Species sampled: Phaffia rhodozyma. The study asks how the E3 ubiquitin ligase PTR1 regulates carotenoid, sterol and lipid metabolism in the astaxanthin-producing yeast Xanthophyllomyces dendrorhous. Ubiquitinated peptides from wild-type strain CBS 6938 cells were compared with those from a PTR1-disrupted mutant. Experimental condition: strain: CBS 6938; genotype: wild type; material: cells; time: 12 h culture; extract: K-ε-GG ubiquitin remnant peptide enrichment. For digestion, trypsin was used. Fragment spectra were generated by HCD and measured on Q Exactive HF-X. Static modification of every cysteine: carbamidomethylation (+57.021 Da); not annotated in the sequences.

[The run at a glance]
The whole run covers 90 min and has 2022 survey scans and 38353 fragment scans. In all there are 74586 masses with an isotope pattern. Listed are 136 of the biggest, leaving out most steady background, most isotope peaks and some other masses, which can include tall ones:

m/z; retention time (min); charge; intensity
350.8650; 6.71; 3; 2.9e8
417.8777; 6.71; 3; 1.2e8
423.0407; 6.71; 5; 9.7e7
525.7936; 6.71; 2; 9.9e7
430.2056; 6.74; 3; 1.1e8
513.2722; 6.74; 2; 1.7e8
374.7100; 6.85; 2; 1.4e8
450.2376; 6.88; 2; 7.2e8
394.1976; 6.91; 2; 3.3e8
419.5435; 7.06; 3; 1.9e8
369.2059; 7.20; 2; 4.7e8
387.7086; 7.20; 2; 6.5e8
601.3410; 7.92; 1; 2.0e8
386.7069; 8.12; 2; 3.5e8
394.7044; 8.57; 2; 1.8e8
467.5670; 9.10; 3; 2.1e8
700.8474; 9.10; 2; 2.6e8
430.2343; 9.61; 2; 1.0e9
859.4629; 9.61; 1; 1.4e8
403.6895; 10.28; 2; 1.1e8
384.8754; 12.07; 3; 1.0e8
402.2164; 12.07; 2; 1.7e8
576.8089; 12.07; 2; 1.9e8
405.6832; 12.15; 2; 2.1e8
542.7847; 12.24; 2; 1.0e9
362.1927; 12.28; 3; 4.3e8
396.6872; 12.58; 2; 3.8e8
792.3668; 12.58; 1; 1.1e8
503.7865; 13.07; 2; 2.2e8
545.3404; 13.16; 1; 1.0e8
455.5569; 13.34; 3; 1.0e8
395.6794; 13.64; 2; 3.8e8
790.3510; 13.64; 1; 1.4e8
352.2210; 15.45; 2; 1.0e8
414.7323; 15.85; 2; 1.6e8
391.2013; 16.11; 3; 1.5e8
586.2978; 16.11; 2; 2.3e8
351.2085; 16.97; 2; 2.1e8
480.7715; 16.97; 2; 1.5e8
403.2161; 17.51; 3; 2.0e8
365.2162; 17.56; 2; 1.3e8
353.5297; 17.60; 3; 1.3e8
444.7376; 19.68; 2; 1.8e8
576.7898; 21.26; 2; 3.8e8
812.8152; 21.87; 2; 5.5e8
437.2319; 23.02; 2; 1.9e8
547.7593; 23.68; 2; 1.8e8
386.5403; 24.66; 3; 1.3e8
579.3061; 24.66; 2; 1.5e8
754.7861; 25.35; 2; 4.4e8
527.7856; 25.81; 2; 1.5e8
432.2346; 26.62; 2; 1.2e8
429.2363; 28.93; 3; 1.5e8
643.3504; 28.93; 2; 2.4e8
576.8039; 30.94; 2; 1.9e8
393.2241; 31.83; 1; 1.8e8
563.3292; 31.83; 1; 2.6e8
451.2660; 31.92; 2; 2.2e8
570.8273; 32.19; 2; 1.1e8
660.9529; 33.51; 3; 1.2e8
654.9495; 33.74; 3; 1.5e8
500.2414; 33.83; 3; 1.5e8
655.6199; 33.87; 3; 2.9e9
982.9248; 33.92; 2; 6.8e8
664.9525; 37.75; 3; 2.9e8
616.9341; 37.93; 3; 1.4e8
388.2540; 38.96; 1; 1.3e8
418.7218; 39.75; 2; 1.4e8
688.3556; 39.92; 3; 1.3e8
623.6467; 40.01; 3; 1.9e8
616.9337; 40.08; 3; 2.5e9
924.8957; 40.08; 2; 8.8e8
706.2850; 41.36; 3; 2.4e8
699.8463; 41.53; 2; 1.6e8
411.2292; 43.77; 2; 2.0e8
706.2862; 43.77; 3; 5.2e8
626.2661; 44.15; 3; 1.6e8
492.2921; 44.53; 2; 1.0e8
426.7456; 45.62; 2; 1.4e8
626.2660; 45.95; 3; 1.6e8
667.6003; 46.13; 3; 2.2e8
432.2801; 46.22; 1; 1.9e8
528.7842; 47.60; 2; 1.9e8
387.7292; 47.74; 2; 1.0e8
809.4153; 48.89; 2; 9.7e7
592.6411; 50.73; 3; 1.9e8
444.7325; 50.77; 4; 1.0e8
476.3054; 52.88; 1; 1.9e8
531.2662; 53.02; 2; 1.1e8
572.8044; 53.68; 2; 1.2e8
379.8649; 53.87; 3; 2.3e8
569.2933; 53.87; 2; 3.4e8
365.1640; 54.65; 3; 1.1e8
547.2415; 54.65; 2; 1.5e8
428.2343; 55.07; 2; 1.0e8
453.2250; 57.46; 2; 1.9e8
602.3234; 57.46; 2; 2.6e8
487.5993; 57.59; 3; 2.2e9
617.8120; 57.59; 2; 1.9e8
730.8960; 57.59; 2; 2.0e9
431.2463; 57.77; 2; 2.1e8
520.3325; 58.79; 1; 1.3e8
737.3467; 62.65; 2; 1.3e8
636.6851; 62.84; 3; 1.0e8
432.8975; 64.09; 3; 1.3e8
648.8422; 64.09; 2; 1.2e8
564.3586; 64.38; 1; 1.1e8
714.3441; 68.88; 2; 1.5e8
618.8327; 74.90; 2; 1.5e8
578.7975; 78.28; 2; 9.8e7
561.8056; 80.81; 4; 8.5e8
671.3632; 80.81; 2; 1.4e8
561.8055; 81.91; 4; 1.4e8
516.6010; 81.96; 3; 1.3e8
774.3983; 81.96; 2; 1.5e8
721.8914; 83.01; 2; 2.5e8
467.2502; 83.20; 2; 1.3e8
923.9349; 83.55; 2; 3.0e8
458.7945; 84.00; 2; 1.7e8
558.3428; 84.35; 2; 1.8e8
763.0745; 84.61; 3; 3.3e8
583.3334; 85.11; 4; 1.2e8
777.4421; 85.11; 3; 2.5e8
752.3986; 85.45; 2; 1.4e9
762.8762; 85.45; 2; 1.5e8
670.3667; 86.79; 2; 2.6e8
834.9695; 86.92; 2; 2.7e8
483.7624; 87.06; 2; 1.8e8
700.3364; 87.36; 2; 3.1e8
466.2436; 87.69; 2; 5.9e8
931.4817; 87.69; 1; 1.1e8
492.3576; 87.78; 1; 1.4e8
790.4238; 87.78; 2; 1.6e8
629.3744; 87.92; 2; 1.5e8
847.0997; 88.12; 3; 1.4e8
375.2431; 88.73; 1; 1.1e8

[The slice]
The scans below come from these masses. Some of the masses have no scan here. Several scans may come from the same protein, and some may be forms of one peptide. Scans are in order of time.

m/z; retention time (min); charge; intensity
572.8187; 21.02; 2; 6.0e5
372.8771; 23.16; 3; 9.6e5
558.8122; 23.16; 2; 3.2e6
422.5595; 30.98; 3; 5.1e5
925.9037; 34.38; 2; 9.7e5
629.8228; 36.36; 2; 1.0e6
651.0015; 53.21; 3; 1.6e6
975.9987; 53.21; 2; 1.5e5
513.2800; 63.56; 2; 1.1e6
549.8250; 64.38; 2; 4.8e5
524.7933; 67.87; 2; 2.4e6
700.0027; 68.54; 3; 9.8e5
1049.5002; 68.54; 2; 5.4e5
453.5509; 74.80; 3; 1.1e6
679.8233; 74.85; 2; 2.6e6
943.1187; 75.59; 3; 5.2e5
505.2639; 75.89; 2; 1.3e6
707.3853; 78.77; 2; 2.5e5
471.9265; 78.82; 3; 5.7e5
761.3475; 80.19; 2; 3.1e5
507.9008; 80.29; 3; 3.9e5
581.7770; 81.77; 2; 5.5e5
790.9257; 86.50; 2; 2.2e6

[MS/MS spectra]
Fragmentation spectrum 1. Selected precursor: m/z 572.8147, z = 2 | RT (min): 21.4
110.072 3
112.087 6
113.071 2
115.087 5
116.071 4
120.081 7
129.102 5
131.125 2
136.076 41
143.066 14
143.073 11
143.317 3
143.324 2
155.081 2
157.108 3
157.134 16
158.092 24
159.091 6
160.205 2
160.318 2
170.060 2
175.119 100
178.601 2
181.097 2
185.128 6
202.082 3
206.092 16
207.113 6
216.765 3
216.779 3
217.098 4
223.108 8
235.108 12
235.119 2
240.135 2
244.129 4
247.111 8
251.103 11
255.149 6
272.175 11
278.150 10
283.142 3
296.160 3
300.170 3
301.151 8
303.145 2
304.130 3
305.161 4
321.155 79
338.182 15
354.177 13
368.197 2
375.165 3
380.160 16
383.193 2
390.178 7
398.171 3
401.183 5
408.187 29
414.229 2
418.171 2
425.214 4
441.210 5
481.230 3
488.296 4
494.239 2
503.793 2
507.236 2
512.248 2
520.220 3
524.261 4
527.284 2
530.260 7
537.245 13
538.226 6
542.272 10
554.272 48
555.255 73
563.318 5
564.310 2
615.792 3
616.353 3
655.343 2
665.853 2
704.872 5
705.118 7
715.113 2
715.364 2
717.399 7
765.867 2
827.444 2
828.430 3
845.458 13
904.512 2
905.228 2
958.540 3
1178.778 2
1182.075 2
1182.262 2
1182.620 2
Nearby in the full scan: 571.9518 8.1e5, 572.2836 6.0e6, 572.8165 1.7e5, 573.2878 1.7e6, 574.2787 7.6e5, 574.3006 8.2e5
Labelled peaks:
ion	m/z
y1 +R	175.12
y3 +AK(+114.04)	488.30
y4 +Q	616.35
y5 +T	717.40
y6 +Q	845.46
y7 +L	958.54
b2 +WL	300.17
y1-18	157.11
y1-17	158.09
y6-18	827.44
y6-17	828.43
y6-18^2	414.23
b4-17	512.25
a2	272.18
int. TQA-18	283.14
int. TQA	301.15
Imm-R-17	112.09
Imm-W	159.09
Candidate sequences:
  WLQTQAK(+114.04)R (firm, 99%)

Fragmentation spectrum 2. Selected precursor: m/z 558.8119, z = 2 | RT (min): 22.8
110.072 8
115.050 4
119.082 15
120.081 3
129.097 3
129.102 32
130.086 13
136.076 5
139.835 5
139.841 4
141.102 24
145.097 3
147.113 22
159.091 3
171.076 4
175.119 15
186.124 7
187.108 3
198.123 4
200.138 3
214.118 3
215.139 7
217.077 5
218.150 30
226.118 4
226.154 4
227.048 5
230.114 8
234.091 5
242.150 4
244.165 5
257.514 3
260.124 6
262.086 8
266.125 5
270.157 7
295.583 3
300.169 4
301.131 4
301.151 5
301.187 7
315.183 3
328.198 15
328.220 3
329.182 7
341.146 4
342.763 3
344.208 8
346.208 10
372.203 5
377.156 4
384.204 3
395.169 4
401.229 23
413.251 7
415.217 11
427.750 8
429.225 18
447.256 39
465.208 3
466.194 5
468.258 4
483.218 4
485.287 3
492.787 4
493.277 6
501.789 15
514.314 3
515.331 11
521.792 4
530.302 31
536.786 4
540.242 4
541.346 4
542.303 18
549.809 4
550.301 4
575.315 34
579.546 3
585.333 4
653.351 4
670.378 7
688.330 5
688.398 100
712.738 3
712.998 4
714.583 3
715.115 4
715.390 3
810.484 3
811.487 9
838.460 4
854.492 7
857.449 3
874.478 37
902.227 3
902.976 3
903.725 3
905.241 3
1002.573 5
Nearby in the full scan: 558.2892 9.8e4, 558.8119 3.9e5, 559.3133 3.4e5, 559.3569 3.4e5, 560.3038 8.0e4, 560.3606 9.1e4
Labelled peaks:
ion	m/z
y1 +K	147.11
y2 +A	218.15
y3 +Q	346.21
y4 +T	447.26
y5 +Q	575.32
y6 +L	688.40
y7 +W	874.48
b2 +K(+114.04)W	429.23
b3 +L	542.30
y1-18	129.10
y1-17	130.09
y2-18	200.14
y3-18	328.20
y3-17	329.18
y7-17	857.45
a2	401.23
a3	514.31
parent-18^2	549.81
parent-17^2	550.30
int. QT	230.11
int. LQ	242.15
int. WL	300.17
int. TQA	301.15
Imm-W	159.09
Candidate sequences:
  K(+114.04)WLQTQAK (firm, 99%)

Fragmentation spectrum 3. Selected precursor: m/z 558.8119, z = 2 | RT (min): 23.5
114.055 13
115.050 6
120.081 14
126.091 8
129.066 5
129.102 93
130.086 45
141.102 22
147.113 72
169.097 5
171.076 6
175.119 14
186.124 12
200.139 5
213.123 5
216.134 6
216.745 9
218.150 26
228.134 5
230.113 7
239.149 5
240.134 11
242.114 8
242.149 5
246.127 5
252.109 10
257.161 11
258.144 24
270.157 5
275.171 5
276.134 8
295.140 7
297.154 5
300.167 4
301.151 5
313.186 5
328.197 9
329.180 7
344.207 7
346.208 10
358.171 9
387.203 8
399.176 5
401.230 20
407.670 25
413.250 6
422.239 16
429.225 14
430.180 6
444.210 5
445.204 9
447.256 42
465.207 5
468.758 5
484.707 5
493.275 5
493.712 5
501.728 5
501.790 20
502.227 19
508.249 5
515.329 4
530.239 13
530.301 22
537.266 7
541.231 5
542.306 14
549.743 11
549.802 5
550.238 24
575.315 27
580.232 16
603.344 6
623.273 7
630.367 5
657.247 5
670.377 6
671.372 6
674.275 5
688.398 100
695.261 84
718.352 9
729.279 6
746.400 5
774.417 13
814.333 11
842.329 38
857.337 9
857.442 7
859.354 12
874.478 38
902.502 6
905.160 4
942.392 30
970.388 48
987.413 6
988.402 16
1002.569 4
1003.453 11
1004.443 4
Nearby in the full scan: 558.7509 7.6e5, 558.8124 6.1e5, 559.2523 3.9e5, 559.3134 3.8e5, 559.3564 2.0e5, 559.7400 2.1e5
The same precursor as scan 2. Recurring here: that scan's b3, y1, y2, y3, y4, y5, y6 and y7.
Labelled peaks:
ion	m/z
y1 +K	147.11
y2 +A	218.15
y3 +Q	346.21
y4 +T	447.26
y5 +Q	575.32
y6 +L	688.40
y7 +W	874.48
b2 +K(+114.04)W	429.23
b3 +L	542.31
y1-18	129.10
y1-17	130.09
y2-18	200.14
y3-18	328.20
y3-17	329.18
y6-17	671.37
a2	401.23
parent-18^2	549.80
int. TQA	301.15
int. QTQ	358.17
Candidate sequences:
  K(+114.04)WLQTQAK (firm, 99%)

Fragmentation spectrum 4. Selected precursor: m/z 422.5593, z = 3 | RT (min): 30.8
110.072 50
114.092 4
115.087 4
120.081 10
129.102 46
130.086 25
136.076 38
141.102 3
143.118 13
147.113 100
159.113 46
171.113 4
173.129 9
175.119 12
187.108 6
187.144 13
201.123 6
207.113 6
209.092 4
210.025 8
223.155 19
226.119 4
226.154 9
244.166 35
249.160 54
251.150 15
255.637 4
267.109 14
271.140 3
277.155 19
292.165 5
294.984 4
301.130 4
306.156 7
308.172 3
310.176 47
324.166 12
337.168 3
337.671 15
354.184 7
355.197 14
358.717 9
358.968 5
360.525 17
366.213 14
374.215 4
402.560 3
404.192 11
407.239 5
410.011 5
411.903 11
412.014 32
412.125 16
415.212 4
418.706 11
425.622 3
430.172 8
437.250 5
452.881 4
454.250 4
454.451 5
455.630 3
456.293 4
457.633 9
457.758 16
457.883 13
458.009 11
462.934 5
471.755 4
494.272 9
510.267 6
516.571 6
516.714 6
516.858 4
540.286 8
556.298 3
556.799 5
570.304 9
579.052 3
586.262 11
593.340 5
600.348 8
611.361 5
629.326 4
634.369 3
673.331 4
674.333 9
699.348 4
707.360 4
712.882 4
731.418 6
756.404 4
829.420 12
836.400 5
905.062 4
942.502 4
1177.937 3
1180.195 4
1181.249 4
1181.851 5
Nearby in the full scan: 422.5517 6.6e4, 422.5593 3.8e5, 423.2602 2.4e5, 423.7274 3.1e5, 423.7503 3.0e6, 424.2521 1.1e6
Labelled peaks:
ion	m/z
y1 +K	147.11
y2 +P	244.17
y4 +HE	510.27
y4^2	255.64
y5 +Y	673.33
y5^2	337.17
y7 +GV	829.42
y7^2	415.21
y8 +I	942.50
y8^2	471.76
y9^2 +H	540.29
y9^3	360.53
b2 +SV	187.11
b3 +H	324.17
b4 +I	437.25
b5 +G	494.27
b6 +V	593.34
b7 +Y	756.40
y1-18	129.10
y1-17	130.09
y2-18	226.15
y3-18	355.20
b3-18	306.16
a2	159.11
int. HIG	308.17
int. VHIG	407.24
int. YHE	430.17
Imm-H	110.07
Imm-Y	136.08
Candidate sequences:
  SVHIGVYHEPK (firm, 99%)

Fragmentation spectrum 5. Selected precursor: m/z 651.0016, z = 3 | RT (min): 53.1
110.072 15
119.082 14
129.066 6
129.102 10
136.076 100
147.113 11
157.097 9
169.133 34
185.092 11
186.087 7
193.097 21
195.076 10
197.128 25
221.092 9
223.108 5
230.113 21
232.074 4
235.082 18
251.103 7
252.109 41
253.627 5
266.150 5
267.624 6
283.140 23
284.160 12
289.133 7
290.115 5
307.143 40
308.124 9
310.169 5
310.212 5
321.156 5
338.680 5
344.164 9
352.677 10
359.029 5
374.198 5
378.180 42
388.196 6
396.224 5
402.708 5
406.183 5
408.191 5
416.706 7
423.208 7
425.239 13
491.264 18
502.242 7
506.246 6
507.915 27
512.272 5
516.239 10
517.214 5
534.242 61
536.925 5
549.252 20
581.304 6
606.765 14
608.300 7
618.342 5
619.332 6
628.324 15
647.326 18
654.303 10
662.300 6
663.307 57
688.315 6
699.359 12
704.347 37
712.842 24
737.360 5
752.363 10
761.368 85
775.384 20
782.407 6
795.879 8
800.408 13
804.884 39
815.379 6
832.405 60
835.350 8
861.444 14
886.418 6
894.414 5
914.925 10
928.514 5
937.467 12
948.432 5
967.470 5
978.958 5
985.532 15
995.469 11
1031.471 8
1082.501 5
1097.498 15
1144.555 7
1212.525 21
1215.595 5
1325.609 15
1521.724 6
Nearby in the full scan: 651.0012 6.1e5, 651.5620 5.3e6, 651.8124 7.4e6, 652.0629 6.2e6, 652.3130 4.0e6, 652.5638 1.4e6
Labelled peaks:
ion	m/z
y1 +K	147.11
y9	928.51
y10 +G	985.53
y12^2 +HL	618.34
y15^2 +EAQ	782.41
y17^2 +SA	861.44
b2 +TQ	230.11
y1-18	129.10
Imm-H	110.07
Candidate sequences:
  TQSAEAQHLGPLDVSAQAK (good, 90%)

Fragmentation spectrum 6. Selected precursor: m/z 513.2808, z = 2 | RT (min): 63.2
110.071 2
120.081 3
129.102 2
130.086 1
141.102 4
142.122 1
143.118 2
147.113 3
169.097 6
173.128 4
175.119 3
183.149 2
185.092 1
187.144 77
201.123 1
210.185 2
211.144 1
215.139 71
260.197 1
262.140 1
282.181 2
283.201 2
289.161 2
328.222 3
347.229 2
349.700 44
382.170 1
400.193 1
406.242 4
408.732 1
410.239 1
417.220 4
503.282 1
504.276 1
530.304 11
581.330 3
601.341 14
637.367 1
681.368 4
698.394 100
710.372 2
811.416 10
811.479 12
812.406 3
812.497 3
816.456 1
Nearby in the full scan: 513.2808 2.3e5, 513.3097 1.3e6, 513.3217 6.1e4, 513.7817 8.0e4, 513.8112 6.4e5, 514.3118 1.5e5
Labelled peaks:
ion	m/z
y1 +K	147.11
y2 +L	260.20
y3 +S	347.23
y5 +SF	581.33
y6 +E	710.37
y7 +T	811.42
b2 +TL	215.14
y1-18	129.10
y1-17	130.09
a2	187.14
parent-18^2	504.28
int. SL-28	173.13
int. SL	201.12
Imm-F	120.08
Candidate sequences:
  TLTESFSLK (firm, 99%)
Probably co-isolated: TLLPALQNR/2 at m/z 513.31, with y1 175.12, y2 289.16, b3 328.22, y3 417.22, y4 530.30, y5 601.34, y6 698.39, y7 811.48

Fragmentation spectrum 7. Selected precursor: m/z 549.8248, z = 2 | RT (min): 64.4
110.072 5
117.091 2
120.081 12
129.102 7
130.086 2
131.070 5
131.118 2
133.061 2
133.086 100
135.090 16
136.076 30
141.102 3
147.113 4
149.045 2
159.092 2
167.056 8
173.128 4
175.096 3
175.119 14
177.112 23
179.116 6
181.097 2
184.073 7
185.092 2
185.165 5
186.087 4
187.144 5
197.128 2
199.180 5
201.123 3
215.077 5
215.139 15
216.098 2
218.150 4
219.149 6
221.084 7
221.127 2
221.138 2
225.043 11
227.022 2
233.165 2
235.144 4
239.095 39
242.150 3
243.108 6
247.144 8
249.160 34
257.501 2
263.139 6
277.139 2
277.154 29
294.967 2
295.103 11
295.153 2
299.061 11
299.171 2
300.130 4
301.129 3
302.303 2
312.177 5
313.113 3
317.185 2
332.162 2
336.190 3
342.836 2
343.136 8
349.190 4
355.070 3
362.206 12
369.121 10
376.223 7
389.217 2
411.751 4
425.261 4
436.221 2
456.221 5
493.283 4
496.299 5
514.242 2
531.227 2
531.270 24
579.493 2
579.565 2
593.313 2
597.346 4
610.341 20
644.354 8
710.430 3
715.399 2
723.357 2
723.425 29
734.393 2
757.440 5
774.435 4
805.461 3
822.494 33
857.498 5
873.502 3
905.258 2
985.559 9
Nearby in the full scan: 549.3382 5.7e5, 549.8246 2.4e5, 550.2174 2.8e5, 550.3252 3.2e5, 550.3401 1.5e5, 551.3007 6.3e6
Labelled peaks:
ion	m/z
y1 +R	175.12
y2 +H	312.18
y3 +L	425.26
y4 +A	496.30
y5 +N	610.34
y6 +L	723.43
y7 +V	822.49
y7^2	411.75
y8 +Y	985.56
y8^2	493.28
b2 +IY	277.15
b3 +V	376.22
y2-17	295.15
y5-17	593.31
y7-17	805.46
a2	249.16
int. LNA	299.17
Imm-H	110.07
Imm-Y	136.08
Candidate sequences:
  IYVLNALHR (firm, 99%)

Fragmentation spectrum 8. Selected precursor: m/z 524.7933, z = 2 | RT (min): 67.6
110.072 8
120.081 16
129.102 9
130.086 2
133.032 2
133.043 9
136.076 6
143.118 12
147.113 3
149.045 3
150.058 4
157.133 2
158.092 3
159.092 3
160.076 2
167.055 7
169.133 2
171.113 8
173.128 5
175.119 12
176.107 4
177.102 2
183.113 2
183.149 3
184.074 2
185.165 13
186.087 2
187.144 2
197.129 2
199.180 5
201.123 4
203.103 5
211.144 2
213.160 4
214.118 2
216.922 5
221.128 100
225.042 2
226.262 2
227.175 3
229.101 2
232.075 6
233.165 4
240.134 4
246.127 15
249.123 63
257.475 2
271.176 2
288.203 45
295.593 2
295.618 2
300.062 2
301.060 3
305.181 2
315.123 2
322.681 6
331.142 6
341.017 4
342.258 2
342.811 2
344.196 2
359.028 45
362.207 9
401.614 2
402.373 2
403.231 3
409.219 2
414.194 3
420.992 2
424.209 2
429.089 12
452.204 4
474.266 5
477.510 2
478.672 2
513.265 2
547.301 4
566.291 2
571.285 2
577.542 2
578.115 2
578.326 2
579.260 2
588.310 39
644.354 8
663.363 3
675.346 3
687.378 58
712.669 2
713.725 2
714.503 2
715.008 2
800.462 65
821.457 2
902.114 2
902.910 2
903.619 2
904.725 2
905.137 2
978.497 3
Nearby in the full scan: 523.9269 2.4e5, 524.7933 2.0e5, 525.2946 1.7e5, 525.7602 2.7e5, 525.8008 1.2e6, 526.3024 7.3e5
Labelled peaks:
ion	m/z
y1 +R	175.12
y2 +L	288.20
y3 +D	403.23
y4 +A	474.27
y5 +N	588.31
y6 +V	687.38
y6^2	344.20
y7 +I	800.46
b2 +TF	249.12
b3 +I	362.21
y1-17	158.09
y2-17	271.18
y5-17	571.29
a2	221.13
int. IV-28	185.17
int. NA	186.09
int. IV	213.16
int. VN	214.12
Imm-F	120.08
Candidate sequences:
  TFIVNADLR (firm, 99%)

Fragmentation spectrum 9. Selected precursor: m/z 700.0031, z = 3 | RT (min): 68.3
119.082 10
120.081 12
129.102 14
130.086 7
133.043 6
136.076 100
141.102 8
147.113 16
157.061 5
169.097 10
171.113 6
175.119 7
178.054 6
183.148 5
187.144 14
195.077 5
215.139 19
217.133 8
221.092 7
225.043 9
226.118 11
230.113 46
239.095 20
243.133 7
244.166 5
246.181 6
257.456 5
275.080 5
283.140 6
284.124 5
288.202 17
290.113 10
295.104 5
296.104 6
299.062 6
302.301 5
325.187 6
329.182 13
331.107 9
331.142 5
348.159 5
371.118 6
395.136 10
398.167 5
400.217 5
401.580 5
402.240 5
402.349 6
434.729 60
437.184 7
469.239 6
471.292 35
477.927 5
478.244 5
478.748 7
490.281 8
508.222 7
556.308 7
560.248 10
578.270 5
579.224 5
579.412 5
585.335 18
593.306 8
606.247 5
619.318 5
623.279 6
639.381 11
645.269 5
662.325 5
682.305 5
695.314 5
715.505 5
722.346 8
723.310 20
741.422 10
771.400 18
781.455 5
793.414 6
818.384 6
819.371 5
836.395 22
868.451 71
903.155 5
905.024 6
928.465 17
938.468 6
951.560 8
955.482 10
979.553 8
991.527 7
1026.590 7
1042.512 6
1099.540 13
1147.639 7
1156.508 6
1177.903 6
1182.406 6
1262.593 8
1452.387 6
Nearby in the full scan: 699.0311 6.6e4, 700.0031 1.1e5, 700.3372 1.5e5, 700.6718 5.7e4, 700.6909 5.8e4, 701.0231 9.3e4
Labelled peaks:
ion	m/z
y1 +K	147.11
y2 +V	246.18
y4 +PQ	471.29
y5 +N	585.34
y7 +AD	771.40
y8 +P	868.45
y8^2	434.73
y9 +S	955.48
y9^2	478.24
y10 +S	1042.51
y11 +G	1099.54
y12 +Y	1262.59
b2 +TQ	230.11
b3 +V	329.18
b4 +A	400.22
b5 +C	560.25
b6 +Y	723.31
b7 +L	836.40
y1-18	129.10
y1-17	130.09
y9-18^2	469.24
b7-18	818.38
b7-17	819.37
a6	695.31
int. PA-28	141.10
int. PA	169.10
int. VA	171.11
int. YG	221.09
int. PQ	226.12
int. PAD	284.12
int. PQV	325.19
int. VAC	331.14
int. ACY	395.14
int. PADN	398.17
int. CYL	437.18
int. ACYL	508.22
int. PADNPQ	623.28
Imm-C(cam)	133.04
Imm-Y	136.08
y9^2 isotope	478.75
Candidate sequences:
  TQVACYLYGSSPADNPQVK (firm, 99%)

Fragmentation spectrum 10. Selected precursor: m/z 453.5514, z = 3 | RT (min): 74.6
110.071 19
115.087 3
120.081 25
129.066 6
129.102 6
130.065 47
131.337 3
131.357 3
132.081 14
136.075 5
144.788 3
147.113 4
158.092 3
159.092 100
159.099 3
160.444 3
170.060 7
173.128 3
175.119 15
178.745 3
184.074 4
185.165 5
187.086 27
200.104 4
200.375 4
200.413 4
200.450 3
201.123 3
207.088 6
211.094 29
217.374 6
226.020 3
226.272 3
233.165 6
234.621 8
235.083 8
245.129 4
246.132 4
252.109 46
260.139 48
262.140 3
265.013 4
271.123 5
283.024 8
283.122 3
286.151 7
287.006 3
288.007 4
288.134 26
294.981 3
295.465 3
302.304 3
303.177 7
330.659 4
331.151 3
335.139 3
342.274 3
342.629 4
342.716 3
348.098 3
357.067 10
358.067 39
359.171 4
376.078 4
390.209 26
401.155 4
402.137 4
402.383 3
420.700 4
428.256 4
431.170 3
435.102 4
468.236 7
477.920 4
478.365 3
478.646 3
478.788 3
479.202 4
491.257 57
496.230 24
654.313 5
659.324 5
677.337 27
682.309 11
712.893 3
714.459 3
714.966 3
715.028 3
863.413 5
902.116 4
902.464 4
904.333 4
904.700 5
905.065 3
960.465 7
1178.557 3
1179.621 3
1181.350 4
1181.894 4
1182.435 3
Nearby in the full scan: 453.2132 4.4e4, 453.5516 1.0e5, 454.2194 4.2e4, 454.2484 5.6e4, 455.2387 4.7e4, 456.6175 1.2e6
Labelled peaks:
ion	m/z
y1 +R	175.12
y2 +Q	303.18
y3 +S	390.21
y4 +T	491.26
y4^2	246.13
y5 +W	677.34
y6 +W	863.41
b2 +HN	252.11
b4 +PF	496.23
b5 +W	682.31
y1-17	158.09
y2-17	286.15
y5-18	659.32
y5-17^2	330.66
b2-17	235.08
b3-18	331.15
b4-17	479.20
a4	468.24
a5	654.31
int. PF	245.13
int. WT-28	260.14
int. WT	288.13
int. NPF	359.17
Imm-H	110.07
Imm-F	120.08
Imm-W	159.09
Candidate sequences:
  HNPFWWTSQR (firm, 99%)

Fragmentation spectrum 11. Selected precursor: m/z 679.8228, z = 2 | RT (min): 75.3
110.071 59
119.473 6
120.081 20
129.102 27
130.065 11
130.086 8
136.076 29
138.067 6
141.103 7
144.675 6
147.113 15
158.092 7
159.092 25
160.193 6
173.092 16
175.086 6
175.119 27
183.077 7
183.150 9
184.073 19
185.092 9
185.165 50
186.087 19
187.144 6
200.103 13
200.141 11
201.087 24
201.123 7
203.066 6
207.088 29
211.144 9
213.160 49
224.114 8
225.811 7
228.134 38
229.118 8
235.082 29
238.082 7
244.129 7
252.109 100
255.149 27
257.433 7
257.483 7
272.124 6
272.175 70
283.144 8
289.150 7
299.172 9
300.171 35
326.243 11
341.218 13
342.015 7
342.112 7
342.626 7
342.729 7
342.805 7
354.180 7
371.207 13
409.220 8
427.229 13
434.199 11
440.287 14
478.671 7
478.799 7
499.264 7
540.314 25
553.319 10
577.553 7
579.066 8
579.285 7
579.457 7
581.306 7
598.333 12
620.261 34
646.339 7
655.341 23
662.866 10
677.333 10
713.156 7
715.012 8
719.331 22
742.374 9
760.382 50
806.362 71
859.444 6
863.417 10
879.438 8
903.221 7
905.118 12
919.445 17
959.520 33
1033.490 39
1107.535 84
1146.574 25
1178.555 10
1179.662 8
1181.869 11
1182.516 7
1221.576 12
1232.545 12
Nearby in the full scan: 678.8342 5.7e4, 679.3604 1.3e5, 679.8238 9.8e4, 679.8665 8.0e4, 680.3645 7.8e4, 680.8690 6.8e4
Same neutral mass as scan 10, at another charge. The peaks in common include scan 10's b2, y1, y5 and y6.
Labelled peaks:
ion	m/z
y1 +R	175.12
y5	677.33
y6 +W	863.42
y8 +PF	1107.54
y9 +N	1221.58
b2 +HN	252.11
y1-17	158.09
b2-17	235.08
a2	224.11
Imm-H	110.07
Imm-F	120.08
Imm-W	159.09
Candidate sequences:
  HNPFWWTSQR (firm, 99%)

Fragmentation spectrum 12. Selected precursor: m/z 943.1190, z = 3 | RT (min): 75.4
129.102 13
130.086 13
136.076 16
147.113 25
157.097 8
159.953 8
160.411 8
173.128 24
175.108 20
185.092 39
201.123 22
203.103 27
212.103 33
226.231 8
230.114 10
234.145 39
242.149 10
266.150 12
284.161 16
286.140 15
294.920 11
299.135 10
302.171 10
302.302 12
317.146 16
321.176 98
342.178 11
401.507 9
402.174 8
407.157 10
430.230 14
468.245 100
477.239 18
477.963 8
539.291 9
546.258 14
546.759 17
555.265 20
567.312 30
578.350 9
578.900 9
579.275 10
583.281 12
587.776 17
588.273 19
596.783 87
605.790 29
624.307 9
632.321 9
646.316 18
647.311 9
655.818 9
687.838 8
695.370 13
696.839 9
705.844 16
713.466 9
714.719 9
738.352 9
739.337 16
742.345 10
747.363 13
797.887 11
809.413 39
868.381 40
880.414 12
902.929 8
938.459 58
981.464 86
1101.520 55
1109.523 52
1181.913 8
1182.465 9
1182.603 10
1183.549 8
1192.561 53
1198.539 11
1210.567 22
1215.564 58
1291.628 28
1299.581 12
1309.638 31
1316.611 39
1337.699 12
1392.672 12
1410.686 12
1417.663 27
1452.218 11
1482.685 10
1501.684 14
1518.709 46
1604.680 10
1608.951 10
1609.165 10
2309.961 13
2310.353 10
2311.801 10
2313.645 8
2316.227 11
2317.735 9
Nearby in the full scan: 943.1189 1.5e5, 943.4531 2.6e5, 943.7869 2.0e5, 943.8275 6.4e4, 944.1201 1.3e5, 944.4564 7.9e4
Labelled peaks:
ion	m/z
y1 +K	147.11
y2 +S	234.15
y3 +S	321.18
y4 +F	468.25
y5 +V	567.31
y5^2	284.16
y6 +Q	695.37
y7 +N	809.41
y8 +E	938.46
y9 +Y	1101.52
y10 +N	1215.56
y11 +T	1316.61
y12 +T	1417.66
y13 +T	1518.71
b2 +TT	203.10
b3 +N	317.15
b4 +I	430.23
b6 +HG	624.31
b7 +D	739.34
b8 +E	868.38
b9 +I	981.46
b10 +Q	1109.52
b10^2	555.27
b11 +T	1210.57
b11^2	605.79
b12 +V	1309.64
b13 +T	1410.69
b13^2	705.84
y1-18	129.10
y1-17	130.09
y10-17	1198.54
y11-17	1299.58
y13-17	1501.68
b2-18	185.09
b3-18	299.14
b10-18^2	546.26
b11-18	1192.56
b11-18^2	596.78
b12-18	1291.63
b12-18^2	646.32
b13-18	1392.67
b13-18^2	696.84
b14-18^2	747.36
b15-18^2	797.89
a2	175.11
int. TV-28	173.13
int. TV	201.12
int. QT-18	212.10
int. QT	230.11
int. IQ	242.15
int. TVT	302.17
int. NQV	342.18
int. NYE	407.16
Imm-Y	136.08
b10-18^2 isotope	546.76
Candidate sequences:
  TTNIHGDEIQTVTTTNYENQVFSSK (firm, 99%)

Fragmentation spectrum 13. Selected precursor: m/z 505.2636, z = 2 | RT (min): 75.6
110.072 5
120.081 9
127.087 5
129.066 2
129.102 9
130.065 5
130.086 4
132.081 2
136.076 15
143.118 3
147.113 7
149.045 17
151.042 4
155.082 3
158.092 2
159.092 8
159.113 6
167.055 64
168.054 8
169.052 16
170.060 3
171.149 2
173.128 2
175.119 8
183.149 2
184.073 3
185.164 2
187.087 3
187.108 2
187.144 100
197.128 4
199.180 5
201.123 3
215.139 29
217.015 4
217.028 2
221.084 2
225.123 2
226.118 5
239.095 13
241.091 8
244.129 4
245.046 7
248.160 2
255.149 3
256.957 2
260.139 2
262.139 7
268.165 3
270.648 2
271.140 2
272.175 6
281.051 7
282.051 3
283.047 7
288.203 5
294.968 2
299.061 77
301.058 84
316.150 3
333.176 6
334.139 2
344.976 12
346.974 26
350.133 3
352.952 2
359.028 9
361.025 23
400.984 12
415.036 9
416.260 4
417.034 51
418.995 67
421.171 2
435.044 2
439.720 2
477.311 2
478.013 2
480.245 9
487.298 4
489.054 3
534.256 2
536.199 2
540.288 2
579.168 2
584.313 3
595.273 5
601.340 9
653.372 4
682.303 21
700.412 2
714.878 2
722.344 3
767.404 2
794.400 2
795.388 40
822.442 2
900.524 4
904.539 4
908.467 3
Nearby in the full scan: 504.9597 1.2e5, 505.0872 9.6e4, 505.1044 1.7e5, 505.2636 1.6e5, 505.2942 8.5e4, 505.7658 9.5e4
Labelled peaks:
ion	m/z
y1 +K	147.11
y2 +D	262.14
y3 +A	333.18
y4 +F	480.25
y5 +D	595.27
y6 +S	682.30
y7 +L	795.39
y8 +L	908.47
b2 +TL	215.14
y1-18	129.10
y1-17	130.09
y2-18	244.13
y3-17	316.15
b2-18	197.13
a2	187.14
int. DFA	334.14
int. SDF	350.13
int. SDFA	421.17
Imm-F	120.08
Candidate sequences:
  TLLSDFADK (firm, 99%)

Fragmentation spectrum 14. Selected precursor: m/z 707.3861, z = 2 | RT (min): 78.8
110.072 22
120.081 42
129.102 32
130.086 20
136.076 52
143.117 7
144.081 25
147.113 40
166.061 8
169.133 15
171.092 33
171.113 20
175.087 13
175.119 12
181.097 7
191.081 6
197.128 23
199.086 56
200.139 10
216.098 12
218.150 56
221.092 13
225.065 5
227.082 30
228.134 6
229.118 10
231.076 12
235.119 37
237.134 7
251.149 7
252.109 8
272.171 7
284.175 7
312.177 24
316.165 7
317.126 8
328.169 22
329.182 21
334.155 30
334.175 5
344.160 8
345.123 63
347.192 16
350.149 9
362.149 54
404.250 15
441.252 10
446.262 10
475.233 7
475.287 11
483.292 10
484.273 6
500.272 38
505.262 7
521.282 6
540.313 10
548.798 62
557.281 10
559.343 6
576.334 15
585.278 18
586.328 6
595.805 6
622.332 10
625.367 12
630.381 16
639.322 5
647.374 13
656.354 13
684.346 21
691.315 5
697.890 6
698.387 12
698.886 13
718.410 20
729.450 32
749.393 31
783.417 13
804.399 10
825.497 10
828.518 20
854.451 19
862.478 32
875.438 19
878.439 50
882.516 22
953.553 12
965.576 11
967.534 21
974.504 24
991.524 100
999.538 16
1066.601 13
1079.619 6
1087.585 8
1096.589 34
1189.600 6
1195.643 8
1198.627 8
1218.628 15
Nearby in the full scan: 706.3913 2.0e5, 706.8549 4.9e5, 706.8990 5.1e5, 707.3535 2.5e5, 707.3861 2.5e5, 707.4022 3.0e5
Labelled peaks:
ion	m/z
y1 +R	175.12
y2 +P	272.17
y5 +NSL	586.33
y6 +Y	749.39
y7 +L	862.48
y8 +H	999.54
y8^2	500.27
y9 +P	1096.59
y9^2	548.80
y10^2 +F	622.33
b2 +VA	171.11
a2	143.12
int. AFP	316.17
Imm-H	110.07
Imm-F	120.08
Imm-Y	136.08
Candidate sequences:
  VAFPHLYNSLPR (firm, 99%)

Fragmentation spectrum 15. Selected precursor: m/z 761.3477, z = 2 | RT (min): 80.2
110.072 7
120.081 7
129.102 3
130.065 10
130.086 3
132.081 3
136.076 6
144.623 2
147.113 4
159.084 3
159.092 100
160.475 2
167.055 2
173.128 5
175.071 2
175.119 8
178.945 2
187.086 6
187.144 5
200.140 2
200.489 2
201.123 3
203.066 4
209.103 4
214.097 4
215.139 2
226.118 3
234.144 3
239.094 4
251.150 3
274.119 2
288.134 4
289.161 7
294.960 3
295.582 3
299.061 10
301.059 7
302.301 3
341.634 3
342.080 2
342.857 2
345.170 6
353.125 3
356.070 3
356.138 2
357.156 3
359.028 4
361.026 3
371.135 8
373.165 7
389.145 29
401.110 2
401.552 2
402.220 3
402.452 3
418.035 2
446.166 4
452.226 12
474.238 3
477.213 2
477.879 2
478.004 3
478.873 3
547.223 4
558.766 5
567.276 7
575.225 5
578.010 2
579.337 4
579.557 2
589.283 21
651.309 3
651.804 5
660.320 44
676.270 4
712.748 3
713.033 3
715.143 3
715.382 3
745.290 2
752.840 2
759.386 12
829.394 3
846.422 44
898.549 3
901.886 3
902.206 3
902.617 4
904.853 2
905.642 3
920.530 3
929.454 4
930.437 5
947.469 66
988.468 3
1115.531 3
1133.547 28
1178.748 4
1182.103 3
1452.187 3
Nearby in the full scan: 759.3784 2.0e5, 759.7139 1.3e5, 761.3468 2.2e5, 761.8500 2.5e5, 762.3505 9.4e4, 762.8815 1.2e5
Labelled peaks:
ion	m/z
y1 +R	175.12
y2 +N	289.16
y3 +Y	452.23
y4 +H	589.28
y5 +A	660.32
y6 +V	759.39
y7 +S	846.42
y8 +T	947.47
y8^2	474.24
y9 +W	1133.55
y9^2	567.28
b2 +SD	203.07
b3 +W	389.15
b4 +W	575.23
b5 +T	676.27
y7-17	829.39
y8-18	929.45
y8-17	930.44
y9-18	1115.53
y9-17^2	558.77
y10-18^2	651.31
y10-17^2	651.80
b3-18	371.14
b6-18	745.29
a2	175.07
int. AH	209.10
int. WT	288.13
int. WW-28	345.17
int. WW	373.17
Imm-H	110.07
Imm-Y	136.08
Imm-W	159.09
Candidate sequences:
  SDWWTSVAHYNR (firm, 99%)

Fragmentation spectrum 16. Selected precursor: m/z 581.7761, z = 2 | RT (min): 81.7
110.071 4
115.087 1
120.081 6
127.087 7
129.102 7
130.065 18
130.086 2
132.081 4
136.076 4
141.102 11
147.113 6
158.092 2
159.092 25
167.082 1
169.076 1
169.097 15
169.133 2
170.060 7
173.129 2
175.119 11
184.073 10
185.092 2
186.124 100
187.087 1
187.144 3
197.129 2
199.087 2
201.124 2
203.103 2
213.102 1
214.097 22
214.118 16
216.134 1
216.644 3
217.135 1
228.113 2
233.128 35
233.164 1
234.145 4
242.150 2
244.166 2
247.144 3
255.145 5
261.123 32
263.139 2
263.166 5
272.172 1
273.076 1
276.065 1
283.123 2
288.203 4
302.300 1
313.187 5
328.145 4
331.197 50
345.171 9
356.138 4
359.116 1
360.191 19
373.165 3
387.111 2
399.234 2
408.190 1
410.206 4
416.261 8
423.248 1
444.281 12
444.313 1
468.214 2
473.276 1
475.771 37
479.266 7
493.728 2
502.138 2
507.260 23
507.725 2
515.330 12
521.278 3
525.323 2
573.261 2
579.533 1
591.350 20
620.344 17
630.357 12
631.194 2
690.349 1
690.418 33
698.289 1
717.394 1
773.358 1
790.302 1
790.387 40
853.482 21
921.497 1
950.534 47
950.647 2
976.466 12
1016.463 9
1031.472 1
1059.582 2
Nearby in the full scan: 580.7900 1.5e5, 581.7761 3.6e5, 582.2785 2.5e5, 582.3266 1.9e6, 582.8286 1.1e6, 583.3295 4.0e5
Labelled peaks:
ion	m/z
y1 +R	175.12
y2 +L	288.20
y3 +Q	416.26
y4 +V	515.33
y5 +D	630.36
y6 +C	790.39
y7 +W	976.47
b2 +WW	373.17
y1-17	158.09
y3-17	399.23
y6-17	773.36
a2	345.17
parent-17^2	573.26
Imm-W	159.09
Candidate sequences:
  WWCDVQLR (firm, 99%)
Probably co-isolated: NVPYVFLPSK/2 at m/z 582.33, with y1 147.11, b2 214.12, y2 234.15, y3 331.20, y4 444.28, y5 591.35, y6 690.42, y7 853.48, y8 950.53

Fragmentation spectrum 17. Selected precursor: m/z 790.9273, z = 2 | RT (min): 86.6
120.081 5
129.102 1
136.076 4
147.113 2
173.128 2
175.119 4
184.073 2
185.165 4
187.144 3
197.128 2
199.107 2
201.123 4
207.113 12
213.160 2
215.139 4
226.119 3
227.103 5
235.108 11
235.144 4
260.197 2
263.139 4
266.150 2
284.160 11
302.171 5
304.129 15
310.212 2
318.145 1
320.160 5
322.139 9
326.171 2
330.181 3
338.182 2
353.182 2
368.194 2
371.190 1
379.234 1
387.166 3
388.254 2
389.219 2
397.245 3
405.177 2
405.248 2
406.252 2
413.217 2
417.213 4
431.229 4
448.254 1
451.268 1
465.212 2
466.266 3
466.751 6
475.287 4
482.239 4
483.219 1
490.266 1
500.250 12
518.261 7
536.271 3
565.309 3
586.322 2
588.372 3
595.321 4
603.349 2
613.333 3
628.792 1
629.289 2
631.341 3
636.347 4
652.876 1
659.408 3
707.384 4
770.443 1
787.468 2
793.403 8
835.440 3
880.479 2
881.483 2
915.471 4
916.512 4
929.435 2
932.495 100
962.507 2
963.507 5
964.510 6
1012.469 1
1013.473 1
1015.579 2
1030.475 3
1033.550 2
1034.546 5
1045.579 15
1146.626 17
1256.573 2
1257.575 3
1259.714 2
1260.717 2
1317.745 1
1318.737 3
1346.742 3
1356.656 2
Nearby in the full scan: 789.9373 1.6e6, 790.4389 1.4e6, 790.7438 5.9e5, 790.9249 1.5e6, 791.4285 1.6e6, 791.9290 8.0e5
Labelled peaks:
ion	m/z
y1 +R	175.12
y2 +Y	338.18
y3 +L	451.27
y4 +N	565.31
y5 +A	636.35
y6 +A	707.38
y7 +Q	835.44
y8 +P	932.50
y8^2	466.75
y9 +L	1045.58
y10 +T	1146.63
y11 +L	1259.71
y12 +S	1346.74
b2 +SF	235.11
b3 +S	322.14
b5 +LT	536.27
y8-17	915.47
b3-18	304.13
b4-18	417.21
b5-18	518.26
b6-18	631.34
a2	207.11
int. SL-28	173.13
int. LT-28	187.14
int. LT-18	197.13
int. SL	201.12
int. LT	215.14
int. PQ	226.12
int. SLT-18	284.16
int. SLT	302.17
int. PQAA	368.19
int. PQAAN	482.24
int. PQAANL	595.32
Imm-F	120.08
Imm-Y	136.08
y11 isotope	1260.72
Candidate sequences:
  SFSLTLPQAANLYR (firm, 99%)

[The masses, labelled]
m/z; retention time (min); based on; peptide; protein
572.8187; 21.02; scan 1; WLQTQAK(+114.04)R; Pre-mrna-processing-splicing factor (A0A0F7STH4)
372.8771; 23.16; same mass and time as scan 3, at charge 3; K(+114.04)WLQTQAK; Pre-mrna-processing-splicing factor (A0A0F7STH4)
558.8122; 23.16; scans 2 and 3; K(+114.04)WLQTQAK; Pre-mrna-processing-splicing factor (A0A0F7STH4)
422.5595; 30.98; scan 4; SVHIGVYHEPK; Pre-mrna-processing-splicing factor (A0A0F7STH4)
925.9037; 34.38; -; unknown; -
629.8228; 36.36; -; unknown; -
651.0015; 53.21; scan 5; TQSAEAQHLGPLDVSAQAK; Pre-mrna-processing-splicing factor (A0A0F7STH4)
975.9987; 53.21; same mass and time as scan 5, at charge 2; TQSAEAQHLGPLDVSAQAK; Pre-mrna-processing-splicing factor (A0A0F7STH4)
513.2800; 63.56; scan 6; TLTESFSLK; Pre-mrna-processing-splicing factor (A0A0F7STH4)
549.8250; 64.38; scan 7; IYVLNALHR; Pre-mrna-processing-splicing factor (A0A0F7STH4)
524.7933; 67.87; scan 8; TFIVNADLR; Pre-mrna-processing-splicing factor (A0A0F7STH4)
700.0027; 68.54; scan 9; TQVACYLYGSSPADNPQVK; Pre-mrna-processing-splicing factor (A0A0F7STH4)
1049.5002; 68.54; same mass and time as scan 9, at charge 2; TQVACYLYGSSPADNPQVK; Pre-mrna-processing-splicing factor (A0A0F7STH4)
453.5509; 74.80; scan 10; HNPFWWTSQR; Pre-mrna-processing-splicing factor (A0A0F7STH4)
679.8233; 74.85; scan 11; HNPFWWTSQR; Pre-mrna-processing-splicing factor (A0A0F7STH4)
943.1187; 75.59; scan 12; TTNIHGDEIQTVTTTNYENQVFSSK; Pre-mrna-processing-splicing factor (A0A0F7STH4)
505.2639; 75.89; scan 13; TLLSDFADK; Pre-mrna-processing-splicing factor (A0A0F7STH4)
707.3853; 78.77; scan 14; VAFPHLYNSLPR; Pre-mrna-processing-splicing factor (A0A0F7STH4)
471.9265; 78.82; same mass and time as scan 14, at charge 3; VAFPHLYNSLPR; Pre-mrna-processing-splicing factor (A0A0F7STH4)
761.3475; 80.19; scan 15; SDWWTSVAHYNR; Pre-mrna-processing-splicing factor (A0A0F7STH4)
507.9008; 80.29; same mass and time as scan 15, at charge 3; SDWWTSVAHYNR; Pre-mrna-processing-splicing factor (A0A0F7STH4)
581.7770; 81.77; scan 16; WWCDVQLR; Pre-mrna-processing-splicing factor (A0A0F7STH4)
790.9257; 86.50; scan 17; SFSLTLPQAANLYR; Pre-mrna-processing-splicing factor (A0A0F7STH4)

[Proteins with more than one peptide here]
- Scans 1, 2, 3, 4, 5, 6, 7, 8, 9, 10, 11, 12, 13, 14, 15, 16 and 17: 15 peptides of Pre-mrna-processing-splicing factor (A0A0F7STH4, Phaffia rhodozyma). These scans cover residues 54-62, 247-260, 264-272, 334-356, 483-491, 777-788, 1232-1240, 1481-1490, 1691-1698, 2077-2101, 2146-2173 and 2214-2232 of its 2367 residues.